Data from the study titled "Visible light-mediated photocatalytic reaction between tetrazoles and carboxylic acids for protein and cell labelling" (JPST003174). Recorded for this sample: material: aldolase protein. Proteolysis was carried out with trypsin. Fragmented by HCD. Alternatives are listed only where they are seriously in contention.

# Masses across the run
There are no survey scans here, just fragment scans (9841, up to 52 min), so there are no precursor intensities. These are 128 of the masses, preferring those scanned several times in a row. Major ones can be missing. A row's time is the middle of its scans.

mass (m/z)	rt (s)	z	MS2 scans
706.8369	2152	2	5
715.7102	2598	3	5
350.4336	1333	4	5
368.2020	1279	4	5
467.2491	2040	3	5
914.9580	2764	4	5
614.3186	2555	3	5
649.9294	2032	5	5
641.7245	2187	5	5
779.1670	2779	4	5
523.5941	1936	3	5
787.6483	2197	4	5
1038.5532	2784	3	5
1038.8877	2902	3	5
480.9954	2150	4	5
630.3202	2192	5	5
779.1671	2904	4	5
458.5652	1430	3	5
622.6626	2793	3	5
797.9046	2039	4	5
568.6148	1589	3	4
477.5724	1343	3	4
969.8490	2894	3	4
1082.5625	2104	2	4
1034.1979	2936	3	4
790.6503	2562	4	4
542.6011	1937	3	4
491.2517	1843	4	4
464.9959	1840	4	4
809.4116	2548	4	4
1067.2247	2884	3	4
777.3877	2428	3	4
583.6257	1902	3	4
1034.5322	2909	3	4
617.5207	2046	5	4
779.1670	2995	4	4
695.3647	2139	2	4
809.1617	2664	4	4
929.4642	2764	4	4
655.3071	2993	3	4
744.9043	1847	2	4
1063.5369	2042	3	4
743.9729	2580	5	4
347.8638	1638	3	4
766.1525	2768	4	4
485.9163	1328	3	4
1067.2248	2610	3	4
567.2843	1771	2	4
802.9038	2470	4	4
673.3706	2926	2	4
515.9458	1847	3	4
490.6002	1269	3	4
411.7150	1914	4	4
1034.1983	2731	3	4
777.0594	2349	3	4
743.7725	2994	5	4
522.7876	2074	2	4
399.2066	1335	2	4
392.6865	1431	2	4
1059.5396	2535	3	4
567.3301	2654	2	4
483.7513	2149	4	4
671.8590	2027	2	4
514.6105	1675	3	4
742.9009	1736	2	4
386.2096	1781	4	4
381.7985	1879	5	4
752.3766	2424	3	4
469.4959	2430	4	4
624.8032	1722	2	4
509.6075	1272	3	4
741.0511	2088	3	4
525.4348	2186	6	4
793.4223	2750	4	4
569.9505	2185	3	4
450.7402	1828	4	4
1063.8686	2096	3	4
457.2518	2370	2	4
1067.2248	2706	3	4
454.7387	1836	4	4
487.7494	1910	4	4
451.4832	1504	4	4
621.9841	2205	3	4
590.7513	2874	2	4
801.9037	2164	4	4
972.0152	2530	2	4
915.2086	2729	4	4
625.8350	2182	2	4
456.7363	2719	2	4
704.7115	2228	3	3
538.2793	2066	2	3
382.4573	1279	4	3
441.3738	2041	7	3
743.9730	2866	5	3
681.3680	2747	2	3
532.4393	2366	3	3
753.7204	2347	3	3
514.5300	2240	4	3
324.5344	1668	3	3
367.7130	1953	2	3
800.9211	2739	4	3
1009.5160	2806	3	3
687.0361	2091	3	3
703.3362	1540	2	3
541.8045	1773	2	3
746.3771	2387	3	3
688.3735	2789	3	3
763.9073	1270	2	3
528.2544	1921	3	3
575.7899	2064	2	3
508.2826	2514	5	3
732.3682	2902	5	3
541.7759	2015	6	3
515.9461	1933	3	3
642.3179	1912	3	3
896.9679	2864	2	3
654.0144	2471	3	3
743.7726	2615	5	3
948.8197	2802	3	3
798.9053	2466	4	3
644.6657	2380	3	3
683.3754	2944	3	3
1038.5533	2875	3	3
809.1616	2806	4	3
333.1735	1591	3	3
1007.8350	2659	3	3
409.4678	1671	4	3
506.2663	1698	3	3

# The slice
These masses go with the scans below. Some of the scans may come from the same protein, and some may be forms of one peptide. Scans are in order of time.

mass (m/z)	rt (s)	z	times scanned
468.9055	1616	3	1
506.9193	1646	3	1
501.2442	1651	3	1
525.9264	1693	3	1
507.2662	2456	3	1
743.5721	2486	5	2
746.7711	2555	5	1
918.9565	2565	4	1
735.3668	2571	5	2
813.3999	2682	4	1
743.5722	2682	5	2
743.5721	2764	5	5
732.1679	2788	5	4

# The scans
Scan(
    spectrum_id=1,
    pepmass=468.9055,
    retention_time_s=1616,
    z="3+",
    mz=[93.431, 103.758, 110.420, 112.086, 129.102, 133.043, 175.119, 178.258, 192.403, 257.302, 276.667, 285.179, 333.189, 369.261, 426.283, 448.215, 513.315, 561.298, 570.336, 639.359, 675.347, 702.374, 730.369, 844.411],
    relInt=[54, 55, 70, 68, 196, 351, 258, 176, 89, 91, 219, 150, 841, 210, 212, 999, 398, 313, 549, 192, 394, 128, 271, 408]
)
ID: RVIGSGC(cam)NLDSAR
Estimated probability: 0.99
Source protein: L-lactate dehydrogenase A chain (LDHA, P13491) (or a close relative)
What each peak is:
ion	m/z
immonium R-NH3	112.086
immonium C(cam)	133.043
y1	175.119
b6-H2O++	276.667
y3	333.189
b3	369.261
b4	426.283
y4	448.215
b5	513.315
y5	561.298
b6	570.336
y6	675.347
a7	702.374
b7	730.369
b8	844.411

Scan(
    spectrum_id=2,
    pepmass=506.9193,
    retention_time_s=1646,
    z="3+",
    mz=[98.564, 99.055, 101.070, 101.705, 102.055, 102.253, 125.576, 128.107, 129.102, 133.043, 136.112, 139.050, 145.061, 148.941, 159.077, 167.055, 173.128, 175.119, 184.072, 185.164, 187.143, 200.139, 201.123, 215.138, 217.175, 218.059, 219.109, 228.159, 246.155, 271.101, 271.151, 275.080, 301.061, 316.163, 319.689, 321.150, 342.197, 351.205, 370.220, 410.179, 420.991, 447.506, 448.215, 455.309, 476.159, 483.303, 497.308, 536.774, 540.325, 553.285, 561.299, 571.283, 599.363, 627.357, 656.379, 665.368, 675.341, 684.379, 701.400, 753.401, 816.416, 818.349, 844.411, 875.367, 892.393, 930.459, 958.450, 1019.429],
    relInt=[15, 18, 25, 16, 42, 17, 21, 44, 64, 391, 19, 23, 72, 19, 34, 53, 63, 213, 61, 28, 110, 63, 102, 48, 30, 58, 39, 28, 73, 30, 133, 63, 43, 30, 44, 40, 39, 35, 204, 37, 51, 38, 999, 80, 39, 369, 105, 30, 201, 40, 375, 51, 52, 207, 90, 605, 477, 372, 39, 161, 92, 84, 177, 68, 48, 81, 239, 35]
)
Compared with scan 1, the neutral mass is about 114.04 Da heavier. Shared peaks include scan 1's y1, y4, y5 and y6. Moved by the same mass: scan 1's b3 to 483.303 (b4 here), b4 to 540.325 (b5 here), b5 to 627.357 (b6 here), b6 to 684.379 (b7 here), b7 to 844.411 (b8 here).
ID: NRVIGSGC(cam)NLDSAR
Estimated probability: 0.99
Source protein: L-lactate dehydrogenase A chain (LDHA, P13491)
What each peak is:
ion	m/z
immonium C(cam)	133.043
internal GS	145.061
internal SA	159.077
y1	175.119
internal GC(cam)	218.059
y2	246.155
b2	271.151
internal C(cam)N	275.080
y3-NH3	316.163
b3	370.220
y4	448.215
a4	455.309
b4	483.303
b5	540.325
y5	561.299
a6	599.363
b6	627.357
a7	656.379
y6	675.341
b7	684.379
a8	816.416
y7-NH3	818.349
b8	844.411
y8-NH3	875.367
y8	892.393
a9	930.459
b9	958.450
y10-NH3	1019.429

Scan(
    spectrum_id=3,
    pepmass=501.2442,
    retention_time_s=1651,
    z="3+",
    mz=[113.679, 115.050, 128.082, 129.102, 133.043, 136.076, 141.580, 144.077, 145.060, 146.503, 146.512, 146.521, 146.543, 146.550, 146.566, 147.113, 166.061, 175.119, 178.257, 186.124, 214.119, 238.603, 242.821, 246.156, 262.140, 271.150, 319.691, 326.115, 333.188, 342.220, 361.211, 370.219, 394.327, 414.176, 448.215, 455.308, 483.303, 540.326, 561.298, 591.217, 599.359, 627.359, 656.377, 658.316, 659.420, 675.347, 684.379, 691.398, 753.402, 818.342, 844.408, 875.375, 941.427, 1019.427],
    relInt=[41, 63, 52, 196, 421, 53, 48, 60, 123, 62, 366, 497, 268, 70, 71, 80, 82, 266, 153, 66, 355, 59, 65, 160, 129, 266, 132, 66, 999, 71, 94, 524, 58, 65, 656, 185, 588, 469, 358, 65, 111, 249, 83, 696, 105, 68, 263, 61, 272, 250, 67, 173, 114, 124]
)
Relative to scan 2, the neutral mass is about 17.03 Da lighter. Recurring here: that scan's b5, b6, b7, b8, y1, y2, y4 and y5. Moved by the same mass: scan 2's b9 to 941.427, y6 to 658.316, y8 to 875.375.
ID: NRVIGSGC(cam)N(-nh3)LDSAR
Estimated probability: 0.90
Source protein: L-lactate dehydrogenase A chain (LDHA, P13491)
What each peak is:
ion	m/z
immonium C(cam)	133.043
internal GS	145.060
y1	175.119
y2	246.156
b2	271.150
y3	333.188
b3	370.219
y4	448.215
a4	455.308
b4	483.303
b5	540.326
y5	561.298
a6	599.359
b6	627.359
y6	658.316
b7	684.379
y7	818.342
b8	844.408
y8	875.375
b9	941.427
y10	1019.427

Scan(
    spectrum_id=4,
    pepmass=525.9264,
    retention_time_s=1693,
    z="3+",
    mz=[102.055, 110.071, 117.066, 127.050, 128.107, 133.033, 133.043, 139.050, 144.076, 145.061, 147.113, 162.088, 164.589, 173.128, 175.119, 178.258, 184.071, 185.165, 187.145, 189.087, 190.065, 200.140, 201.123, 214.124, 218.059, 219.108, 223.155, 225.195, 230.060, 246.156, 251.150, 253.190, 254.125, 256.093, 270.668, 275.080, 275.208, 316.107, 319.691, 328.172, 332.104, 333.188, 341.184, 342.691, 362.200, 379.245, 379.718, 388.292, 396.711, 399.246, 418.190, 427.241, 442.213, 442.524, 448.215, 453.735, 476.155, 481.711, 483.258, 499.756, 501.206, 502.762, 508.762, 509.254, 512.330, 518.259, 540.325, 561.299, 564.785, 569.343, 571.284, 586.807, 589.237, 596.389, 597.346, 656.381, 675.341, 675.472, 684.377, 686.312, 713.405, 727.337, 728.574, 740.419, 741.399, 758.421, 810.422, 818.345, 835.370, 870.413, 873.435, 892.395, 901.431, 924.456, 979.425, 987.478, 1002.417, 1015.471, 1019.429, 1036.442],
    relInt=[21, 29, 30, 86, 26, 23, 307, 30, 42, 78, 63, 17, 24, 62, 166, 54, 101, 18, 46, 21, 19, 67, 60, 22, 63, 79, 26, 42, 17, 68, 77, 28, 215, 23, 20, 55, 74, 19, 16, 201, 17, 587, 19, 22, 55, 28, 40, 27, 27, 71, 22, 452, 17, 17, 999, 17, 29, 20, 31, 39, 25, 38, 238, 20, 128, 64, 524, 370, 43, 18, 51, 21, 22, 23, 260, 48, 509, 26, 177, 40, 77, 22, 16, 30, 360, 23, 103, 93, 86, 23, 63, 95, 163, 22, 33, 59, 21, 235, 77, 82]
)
Compared with scan 2, the neutral mass is about 57.02 Da heavier. Shared peaks include scan 2's y1, y2, y4, y5, y6 and y8. Moved by the same mass: scan 2's b2 to 328.172, b3 to 427.241, b4 to 540.325, b5 to 597.346, b6 to 684.377.
ID: (cam)-NRVIGSGC(cam)NLDSAR
Estimated probability: 0.75
Source protein: L-lactate dehydrogenase A chain (LDHA, P13491), if the peptide is right
What each peak is:
ion	m/z
internal GS-CO	117.066
internal GS-H2O	127.050
immonium C(cam)	133.043
a1	144.076
internal GS	145.061
b2++	164.589
y1	175.119
internal GC(cam)-CO	190.065
b3++	214.124
internal GC(cam)	218.059
y2	246.156
b4++	270.668
internal C(cam)N	275.080
b2	328.172
internal GC(cam)N	332.104
y3	333.188
b6++	342.691
b7-H2O++	362.200
a3	399.246
y7++	418.190
b3	427.241
b8-H2O++	442.213
y4	448.215
a4	512.330
b4	540.325
y5	561.299
b10++	564.785
b5	597.346
a6	656.381
y6	675.341
b6	684.377
a7	713.405
b7	741.399
y7-NH3	818.345
y7	835.370
a8	873.435
y8	892.395
b8	901.431
y9	979.425
a9	987.478
b9	1015.471
y10-NH3	1019.429
y10	1036.442

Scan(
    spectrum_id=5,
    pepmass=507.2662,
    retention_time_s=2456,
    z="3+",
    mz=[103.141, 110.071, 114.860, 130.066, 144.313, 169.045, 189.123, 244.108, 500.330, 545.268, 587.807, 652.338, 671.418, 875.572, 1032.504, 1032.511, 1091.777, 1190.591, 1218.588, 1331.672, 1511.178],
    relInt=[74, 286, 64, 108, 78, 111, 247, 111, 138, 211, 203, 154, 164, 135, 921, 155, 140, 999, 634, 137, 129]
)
ID: LGVHALSC(cam)HGWILG
Estimated probability: 0.50
Source protein: L-lactate dehydrogenase A chain (LDHA, P13491), if the peptide is right
What each peak is:
ion	m/z
immonium H	110.071
y2	189.123
internal GW	244.108
b10	1032.504
a11	1190.591
b11	1218.588
b12	1331.672

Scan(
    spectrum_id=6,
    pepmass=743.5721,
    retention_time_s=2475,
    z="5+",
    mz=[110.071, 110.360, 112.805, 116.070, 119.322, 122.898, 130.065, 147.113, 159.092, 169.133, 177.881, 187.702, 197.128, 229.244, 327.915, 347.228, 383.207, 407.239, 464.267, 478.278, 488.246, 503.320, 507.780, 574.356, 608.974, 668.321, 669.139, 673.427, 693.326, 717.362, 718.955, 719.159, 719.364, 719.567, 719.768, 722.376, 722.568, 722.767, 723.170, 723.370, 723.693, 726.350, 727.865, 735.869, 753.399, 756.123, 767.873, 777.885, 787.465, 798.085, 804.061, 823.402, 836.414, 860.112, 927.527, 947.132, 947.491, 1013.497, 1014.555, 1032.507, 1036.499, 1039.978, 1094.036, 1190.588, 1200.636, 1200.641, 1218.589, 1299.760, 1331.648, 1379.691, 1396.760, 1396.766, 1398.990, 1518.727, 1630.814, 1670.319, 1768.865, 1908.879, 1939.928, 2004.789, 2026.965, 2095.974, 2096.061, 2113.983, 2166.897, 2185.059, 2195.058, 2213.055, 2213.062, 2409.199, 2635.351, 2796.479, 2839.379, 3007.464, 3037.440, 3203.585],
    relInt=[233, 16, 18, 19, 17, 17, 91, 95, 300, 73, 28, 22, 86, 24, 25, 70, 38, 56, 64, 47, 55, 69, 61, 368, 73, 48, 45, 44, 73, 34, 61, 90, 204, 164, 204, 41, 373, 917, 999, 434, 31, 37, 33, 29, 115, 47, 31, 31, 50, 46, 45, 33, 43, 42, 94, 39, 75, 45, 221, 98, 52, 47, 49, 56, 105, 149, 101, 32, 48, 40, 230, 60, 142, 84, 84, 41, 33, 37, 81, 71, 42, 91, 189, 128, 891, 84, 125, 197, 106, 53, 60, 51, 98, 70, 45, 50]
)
ID: not identified

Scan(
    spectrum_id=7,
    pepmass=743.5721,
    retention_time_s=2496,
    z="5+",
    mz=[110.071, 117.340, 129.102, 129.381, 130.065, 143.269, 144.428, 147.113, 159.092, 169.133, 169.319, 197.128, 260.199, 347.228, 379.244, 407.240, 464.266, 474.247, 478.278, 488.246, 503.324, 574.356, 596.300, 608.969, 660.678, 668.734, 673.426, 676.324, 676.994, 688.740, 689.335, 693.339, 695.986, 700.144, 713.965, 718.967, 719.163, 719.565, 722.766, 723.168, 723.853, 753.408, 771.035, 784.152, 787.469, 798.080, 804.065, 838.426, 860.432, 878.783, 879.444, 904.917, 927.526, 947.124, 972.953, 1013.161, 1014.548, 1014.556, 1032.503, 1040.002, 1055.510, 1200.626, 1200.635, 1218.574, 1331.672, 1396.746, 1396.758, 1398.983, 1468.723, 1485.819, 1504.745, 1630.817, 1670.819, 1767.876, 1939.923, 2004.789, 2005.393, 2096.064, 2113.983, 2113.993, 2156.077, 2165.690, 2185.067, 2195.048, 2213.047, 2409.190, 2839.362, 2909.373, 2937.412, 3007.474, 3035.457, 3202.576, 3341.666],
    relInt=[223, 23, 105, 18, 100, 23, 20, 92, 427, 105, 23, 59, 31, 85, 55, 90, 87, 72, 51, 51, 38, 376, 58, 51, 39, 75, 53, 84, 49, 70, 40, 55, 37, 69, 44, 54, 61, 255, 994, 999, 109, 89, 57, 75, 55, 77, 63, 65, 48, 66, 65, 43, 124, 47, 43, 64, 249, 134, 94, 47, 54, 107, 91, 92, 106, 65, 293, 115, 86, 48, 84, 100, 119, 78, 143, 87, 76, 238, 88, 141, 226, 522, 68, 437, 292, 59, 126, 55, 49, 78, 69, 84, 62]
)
ID: none found

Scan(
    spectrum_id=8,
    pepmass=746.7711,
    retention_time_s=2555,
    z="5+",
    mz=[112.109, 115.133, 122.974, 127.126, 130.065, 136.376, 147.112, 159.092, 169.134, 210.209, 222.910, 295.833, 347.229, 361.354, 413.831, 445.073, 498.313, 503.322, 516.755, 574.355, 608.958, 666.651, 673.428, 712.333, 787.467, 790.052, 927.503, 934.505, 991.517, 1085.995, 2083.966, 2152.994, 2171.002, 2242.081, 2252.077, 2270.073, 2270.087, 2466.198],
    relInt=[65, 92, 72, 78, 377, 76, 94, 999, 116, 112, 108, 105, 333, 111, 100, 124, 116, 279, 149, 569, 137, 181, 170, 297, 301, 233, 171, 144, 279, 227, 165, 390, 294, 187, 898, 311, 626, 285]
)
ID: (cam)-LGVHALSC(cam)HGWILGEHGDSSVPVWSGM(ox)NVAGVSLK
Estimated probability: 0.10
Runners-up: LGVHALSC(cam)HGWILGEH(cam)GDSSVPVWSGM(ox)NVAGVSLK (prob. 0.10); LGVHALSC(cam)H(cam)GWILGEHGDSSVPVWSGM(ox)NVAGVSLK (prob. 0.05); LGVH(cam)ALSC(cam)HGWILGEHGDSSVPVWSGM(ox)NVAGVSLK (prob. 0.05)
Source protein: L-lactate dehydrogenase A chain (LDHA, P13491), if the peptide is right
What each peak is, taking the likeliest candidate:
ion	m/z
y1	147.112
immonium W	159.092
y3	347.229
y5	503.322
b9++	516.755
y6	574.355
y7	673.428
y8	787.467
y9	934.505
y10	991.517
b20++	1085.995
b19	2083.966
b20-H2O	2152.994
b20	2171.002
a21	2242.081
b21-H2O	2252.077
b21	2270.073
b23	2466.198

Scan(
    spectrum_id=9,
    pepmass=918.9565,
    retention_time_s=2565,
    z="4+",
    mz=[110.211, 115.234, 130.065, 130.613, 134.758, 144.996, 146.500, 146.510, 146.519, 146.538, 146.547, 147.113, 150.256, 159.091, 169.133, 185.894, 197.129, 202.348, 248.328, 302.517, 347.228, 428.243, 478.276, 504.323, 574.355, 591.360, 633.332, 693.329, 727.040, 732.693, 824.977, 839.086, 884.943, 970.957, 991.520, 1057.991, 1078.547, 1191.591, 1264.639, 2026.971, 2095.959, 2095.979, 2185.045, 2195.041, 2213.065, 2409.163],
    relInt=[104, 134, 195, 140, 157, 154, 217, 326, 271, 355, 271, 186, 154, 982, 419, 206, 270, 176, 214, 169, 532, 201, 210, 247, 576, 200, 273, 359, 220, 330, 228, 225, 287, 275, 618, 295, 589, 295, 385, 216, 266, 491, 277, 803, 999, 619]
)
ID: LGVHALSC(cam)HGWILGEHGDSSVPVWSGM(ox)NVAGVSLK
Estimated probability: 0.90
Source protein: L-lactate dehydrogenase A chain (LDHA, P13491)
What each peak is:
ion	m/z
y1	147.113
immonium W	159.091
internal VP-CO	169.133
internal VP	197.129
y3	347.228
b5	478.276
y6	574.355
b6	591.360
y10	991.520
y11	1078.547
y12	1264.639
b19	2026.971
b20-H2O	2095.979
a21	2185.045
b21-H2O	2195.041
b21	2213.065
b23	2409.163

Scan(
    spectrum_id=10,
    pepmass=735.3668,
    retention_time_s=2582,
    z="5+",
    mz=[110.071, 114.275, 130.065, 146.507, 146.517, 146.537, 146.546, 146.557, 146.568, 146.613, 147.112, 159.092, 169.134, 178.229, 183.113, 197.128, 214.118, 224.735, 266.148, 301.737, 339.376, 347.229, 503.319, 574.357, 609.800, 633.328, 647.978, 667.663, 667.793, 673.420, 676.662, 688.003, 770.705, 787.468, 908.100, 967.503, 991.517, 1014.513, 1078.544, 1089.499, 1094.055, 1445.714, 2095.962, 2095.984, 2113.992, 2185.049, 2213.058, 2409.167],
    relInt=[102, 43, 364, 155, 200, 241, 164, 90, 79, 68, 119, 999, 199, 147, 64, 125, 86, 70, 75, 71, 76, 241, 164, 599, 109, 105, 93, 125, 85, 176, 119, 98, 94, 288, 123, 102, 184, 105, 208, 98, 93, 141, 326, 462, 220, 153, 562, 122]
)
Same neutral mass as scan 9, in a different charge state and at about the same time. Recurring here: that scan's b21, b23, y1, y3, y6, y10 and y11.
ID: LGVHALSC(cam)HGWILGEHGDSSVPVWSGM(ox)NVAGVSLK
Estimated probability: 0.90
Source protein: L-lactate dehydrogenase A chain (LDHA, P13491)
What each peak is:
ion	m/z
immonium H	110.071
y1	147.112
immonium W	159.092
internal VP-CO	169.134
internal VP	197.128
internal NV	214.118
y3	347.229
y5	503.319
y6	574.357
b11++	609.800
y7	673.420
b22+++	770.705
y8	787.468
y10	991.517
y11	1078.544
b20-H2O	2095.984
b20	2113.992
a21	2185.049
b21	2213.058
b23	2409.167

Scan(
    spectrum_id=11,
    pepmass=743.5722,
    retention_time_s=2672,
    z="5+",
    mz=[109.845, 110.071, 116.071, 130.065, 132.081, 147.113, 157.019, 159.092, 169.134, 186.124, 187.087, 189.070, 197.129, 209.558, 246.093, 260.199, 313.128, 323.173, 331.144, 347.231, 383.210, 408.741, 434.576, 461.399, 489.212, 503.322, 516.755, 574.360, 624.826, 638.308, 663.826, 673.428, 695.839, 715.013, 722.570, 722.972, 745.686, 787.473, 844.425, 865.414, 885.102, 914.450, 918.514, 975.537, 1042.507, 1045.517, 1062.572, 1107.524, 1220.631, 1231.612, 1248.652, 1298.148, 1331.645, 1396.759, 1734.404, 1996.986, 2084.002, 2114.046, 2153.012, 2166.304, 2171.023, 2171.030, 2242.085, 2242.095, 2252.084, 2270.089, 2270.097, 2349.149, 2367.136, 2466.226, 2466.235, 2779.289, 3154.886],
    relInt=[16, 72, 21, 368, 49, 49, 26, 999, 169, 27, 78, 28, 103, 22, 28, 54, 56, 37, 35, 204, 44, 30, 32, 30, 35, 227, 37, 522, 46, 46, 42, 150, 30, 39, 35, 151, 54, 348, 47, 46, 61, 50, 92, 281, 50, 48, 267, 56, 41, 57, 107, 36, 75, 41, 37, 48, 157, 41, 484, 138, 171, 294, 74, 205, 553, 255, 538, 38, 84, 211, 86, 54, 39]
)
ID: no peptide assigned

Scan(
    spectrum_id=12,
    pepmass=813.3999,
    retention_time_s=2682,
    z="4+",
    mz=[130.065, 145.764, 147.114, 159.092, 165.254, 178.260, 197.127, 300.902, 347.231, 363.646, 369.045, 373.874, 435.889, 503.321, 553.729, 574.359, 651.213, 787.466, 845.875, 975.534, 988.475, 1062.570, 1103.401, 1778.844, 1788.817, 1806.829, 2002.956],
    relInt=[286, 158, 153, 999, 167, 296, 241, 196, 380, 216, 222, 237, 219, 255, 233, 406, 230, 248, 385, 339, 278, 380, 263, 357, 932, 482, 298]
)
Compared with scan 9, this peptide measures about 422.23 Da lighter. The peaks in common include that scan's y1, y3 and y6.
ID: ALSC(cam)HGWILGEHGDSSVPVWSGMNVAGVSLK
Estimated probability: 0.90
Source protein: L-lactate dehydrogenase A chain (LDHA, P13491)
What each peak is:
ion	m/z
y1	147.114
immonium W	159.092
y3	347.231
y5	503.321
y6	574.359
y8	787.466
y10	975.534
y11	1062.570
a17	1778.844
b17-H2O	1788.817
b17	1806.829
b19	2002.956

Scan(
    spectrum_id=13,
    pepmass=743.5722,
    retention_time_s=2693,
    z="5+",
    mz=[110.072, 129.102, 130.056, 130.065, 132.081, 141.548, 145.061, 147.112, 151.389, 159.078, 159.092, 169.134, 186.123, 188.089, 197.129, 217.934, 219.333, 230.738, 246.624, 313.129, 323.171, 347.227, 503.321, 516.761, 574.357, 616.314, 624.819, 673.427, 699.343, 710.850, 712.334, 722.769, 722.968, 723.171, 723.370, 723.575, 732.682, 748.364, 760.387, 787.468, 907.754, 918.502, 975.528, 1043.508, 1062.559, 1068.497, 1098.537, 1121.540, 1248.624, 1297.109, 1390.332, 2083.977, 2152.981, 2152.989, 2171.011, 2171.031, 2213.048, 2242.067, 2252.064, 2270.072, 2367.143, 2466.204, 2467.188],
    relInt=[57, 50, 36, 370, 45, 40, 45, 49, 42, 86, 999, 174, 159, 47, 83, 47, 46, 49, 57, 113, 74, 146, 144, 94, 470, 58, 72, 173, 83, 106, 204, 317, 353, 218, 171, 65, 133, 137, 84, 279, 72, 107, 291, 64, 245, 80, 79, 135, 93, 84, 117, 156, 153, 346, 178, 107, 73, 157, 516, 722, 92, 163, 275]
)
ID: (cam)-LGVHALSC(cam)HGWILGEHGDSSVPVWSGMNVAGVSLK
Estimated probability: 0.15
Runners-up: LGVHALSC(cam)H(cam)GWILGEHGDSSVPVWSGMNVAGVSLK (prob. 0.10); LGVH(cam)ALSC(cam)HGWILGEHGDSSVPVWSGMNVAGVSLK (prob. 0.10)
Source protein: L-lactate dehydrogenase A chain (LDHA, P13491), if the peptide is right
What each peak is, taking the likeliest candidate:
ion	m/z
immonium H	110.072
y1-H2O	129.102
internal SG	145.061
y1	147.112
immonium W	159.092
internal VP-CO	169.134
internal VP	197.129
y3	347.227
y5	503.321
b9++	516.761
y6	574.357
y12-NH3++	616.314
y12++	624.819
y7	673.427
y8	787.468
y9	918.502
y10	975.528
y11	1062.559
y22-NH3++	1098.537
y12	1248.624
b19	2083.977
b20-H2O	2152.989
b20	2171.011
y22	2213.048
a21	2242.067
b21-H2O	2252.064
b21	2270.072
b22	2367.143
b23	2466.204
b23 isotope	2467.188

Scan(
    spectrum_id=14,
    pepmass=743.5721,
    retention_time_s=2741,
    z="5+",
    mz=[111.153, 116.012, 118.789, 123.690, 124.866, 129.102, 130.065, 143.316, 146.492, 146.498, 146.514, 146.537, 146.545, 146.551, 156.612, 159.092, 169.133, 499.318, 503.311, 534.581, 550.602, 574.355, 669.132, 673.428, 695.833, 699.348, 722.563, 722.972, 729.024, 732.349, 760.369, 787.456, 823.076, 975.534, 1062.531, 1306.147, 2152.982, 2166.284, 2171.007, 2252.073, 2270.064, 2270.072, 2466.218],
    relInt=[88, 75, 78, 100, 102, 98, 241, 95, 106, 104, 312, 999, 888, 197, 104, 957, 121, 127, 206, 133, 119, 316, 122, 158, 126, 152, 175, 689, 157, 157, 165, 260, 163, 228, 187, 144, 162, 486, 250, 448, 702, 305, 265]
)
ID: LGVHALSC(cam)H(cam)GWILGEHGDSSVPVWSGMNVAGVSLK
Estimated probability: 0.15
Runners-up: LGVH(cam)ALSC(cam)HGWILGEHGDSSVPVWSGMNVAGVSLK (prob. 0.10); (cam)-LGVHALSC(cam)HGWILGEHGDSSVPVWSGMNVAGVSLK (prob. 0.05)
Source protein: L-lactate dehydrogenase A chain (LDHA, P13491), if the peptide is right
What each peak is, taking the likeliest candidate:
ion	m/z
y1-H2O	129.102
immonium W	159.092
y5	503.311
y6	574.355
y7	673.428
y8	787.456
y10	975.534
b20-H2O	2152.982
b20	2171.007
b21-H2O	2252.073
b21	2270.072
b23	2466.218

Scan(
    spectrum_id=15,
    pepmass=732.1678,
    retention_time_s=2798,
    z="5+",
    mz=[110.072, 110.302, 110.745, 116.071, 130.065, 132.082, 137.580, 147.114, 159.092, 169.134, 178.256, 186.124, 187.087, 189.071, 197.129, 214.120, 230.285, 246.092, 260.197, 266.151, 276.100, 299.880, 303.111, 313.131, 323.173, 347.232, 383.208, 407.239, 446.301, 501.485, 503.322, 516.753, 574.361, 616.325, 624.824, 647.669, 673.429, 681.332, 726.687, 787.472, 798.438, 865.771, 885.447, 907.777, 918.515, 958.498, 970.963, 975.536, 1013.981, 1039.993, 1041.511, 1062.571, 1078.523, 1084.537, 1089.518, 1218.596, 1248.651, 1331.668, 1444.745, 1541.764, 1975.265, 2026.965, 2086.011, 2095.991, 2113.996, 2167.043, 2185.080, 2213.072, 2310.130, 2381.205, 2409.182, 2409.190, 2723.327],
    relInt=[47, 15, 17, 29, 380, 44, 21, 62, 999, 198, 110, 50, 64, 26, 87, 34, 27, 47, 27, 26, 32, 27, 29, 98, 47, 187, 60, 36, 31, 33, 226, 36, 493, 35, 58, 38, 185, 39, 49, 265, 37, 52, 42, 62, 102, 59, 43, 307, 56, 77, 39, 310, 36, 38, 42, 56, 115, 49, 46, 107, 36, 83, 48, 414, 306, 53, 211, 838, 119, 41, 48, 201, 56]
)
Against scan 9, this peptide measures about 15.99 Da lighter. Shared peaks include that scan's b19, b21, b23, y1, y3 and y6. Shifted by that mass: scan 9's y10 to 975.536, y11 to 1062.571, y12 to 1248.651.
ID: LGVHALSC(cam)HGWILGEHGDSSVPVWSGMNVAGVSLK
Estimated probability: 0.99
Source protein: L-lactate dehydrogenase A chain (LDHA, P13491)
What each peak is:
ion	m/z
immonium H	110.072
y1	147.114
immonium W	159.092
internal VP-CO	169.134
internal NV-CO	186.124
internal GM	189.071
internal VP	197.129
internal NV	214.120
internal MN	246.092
y2	260.197
y3	347.232
internal PVW	383.208
b4	407.239
y4	446.301
y5	503.322
b10++	516.753
y6	574.361
y12-NH3++	616.325
y12++	624.824
y7	673.429
y8	787.472
b24+++	865.771
y9	918.515
y10-NH3	958.498
y10	975.536
b19++	1013.981
y11	1062.571
y21++	1078.523
b11	1218.596
y12	1248.651
b12	1331.668
b13	1444.745
b19	2026.965
a20	2086.011
b20-H2O	2095.991
b20	2113.996
a21	2185.080
b21	2213.072
b22	2310.130
a23	2381.205
b23	2409.182

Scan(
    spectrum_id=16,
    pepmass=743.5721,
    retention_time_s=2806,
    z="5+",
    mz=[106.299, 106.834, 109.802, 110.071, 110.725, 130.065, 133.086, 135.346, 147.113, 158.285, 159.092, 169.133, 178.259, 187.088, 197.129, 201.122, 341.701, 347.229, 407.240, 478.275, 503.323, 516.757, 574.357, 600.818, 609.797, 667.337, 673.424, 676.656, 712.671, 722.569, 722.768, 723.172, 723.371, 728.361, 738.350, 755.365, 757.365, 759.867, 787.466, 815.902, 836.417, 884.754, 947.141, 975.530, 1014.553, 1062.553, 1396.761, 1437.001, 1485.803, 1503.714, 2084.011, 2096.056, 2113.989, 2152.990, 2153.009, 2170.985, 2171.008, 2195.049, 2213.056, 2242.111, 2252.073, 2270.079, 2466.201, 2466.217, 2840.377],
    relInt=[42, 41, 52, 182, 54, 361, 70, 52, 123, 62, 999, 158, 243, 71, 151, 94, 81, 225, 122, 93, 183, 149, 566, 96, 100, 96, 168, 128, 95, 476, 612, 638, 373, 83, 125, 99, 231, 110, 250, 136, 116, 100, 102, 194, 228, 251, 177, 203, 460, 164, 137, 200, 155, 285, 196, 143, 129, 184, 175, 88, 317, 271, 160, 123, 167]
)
ID: LGVHALSC(cam)HGWILGEH(cam)GDSSVPVWSGMNVAGVSLK
Estimated probability: 0.35
Runners-up: LGVHALSC(cam)HGWILGEHGD(cam)SSVPVWSGMNVAGVSLK (prob. 0.10); LGVHALSC(cam)H(cam)GWILGEHGDSSVPVWSGMNVAGVSLK (prob. 0.05); LGVHALSC(cam)HGWILGE(cam)HGDSSVPVWSGMNVAGVSLK (prob. 0.05)
Source protein: L-lactate dehydrogenase A chain (LDHA, P13491), if the peptide is right
What each peak is, taking the likeliest candidate:
ion	m/z
immonium H	110.071
y1	147.113
immonium W	159.092
internal VP-CO	169.133
internal VP	197.129
internal LS	201.122
y3	347.229
b4	407.240
b5	478.275
y5	503.323
b10++	516.757
y6	574.357
b11++	609.797
y7	673.424
b21+++	757.365
y8	787.466
y10	975.530
y11	1062.553
b20-H2O	2152.990
b20	2171.008
y21-H2O	2195.049
y21	2213.056
b21-H2O	2252.073
b21	2270.079
b23	2466.201

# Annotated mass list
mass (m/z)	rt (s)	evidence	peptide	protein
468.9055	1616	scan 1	RVIGSGC(cam)NLDSAR	LDHA (or a close relative)
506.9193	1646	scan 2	NRVIGSGC(cam)NLDSAR	LDHA
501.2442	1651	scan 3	NRVIGSGC(cam)N(-nh3)LDSAR	LDHA
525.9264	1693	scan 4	(cam)-NRVIGSGC(cam)NLDSAR (uncertain)	LDHA, if the peptide is right
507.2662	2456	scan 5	LGVHALSC(cam)HGWILG (only a guess)	LDHA, if the peptide is right
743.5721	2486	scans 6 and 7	unknown	-
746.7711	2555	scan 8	(cam)-LGVHALSC(cam)HGWILGEHGDSSVPVWSGM(ox)NVAGVSLK (only a guess)	LDHA, if the peptide is right
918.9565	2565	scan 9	LGVHALSC(cam)HGWILGEHGDSSVPVWSGM(ox)NVAGVSLK	LDHA
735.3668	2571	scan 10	LGVHALSC(cam)HGWILGEHGDSSVPVWSGM(ox)NVAGVSLK	LDHA
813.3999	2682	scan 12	ALSC(cam)HGWILGEHGDSSVPVWSGMNVAGVSLK	LDHA
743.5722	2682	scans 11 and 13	(cam)-LGVHALSC(cam)HGWILGEHGDSSVPVWSGMNVAGVSLK (only a guess)	LDHA, if the peptide is right
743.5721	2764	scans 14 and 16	LGVHALSC(cam)HGWILGEH(cam)GDSSVPVWSGMNVAGVSLK (only a guess)	LDHA, if the peptide is right
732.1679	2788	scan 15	LGVHALSC(cam)HGWILGEHGDSSVPVWSGMNVAGVSLK	LDHA

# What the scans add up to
- Scans 1, 2, 3, 9, 10, 12 and 15: 4 peptides of L-lactate dehydrogenase A chain (LDHA, P13491). These scans cover residues 156-169 and 178-212 of its 332 residues. 1 of the peptides could also come from a close relative. Scans 4, 5, 8, 13, 14 and 16 may belong here too.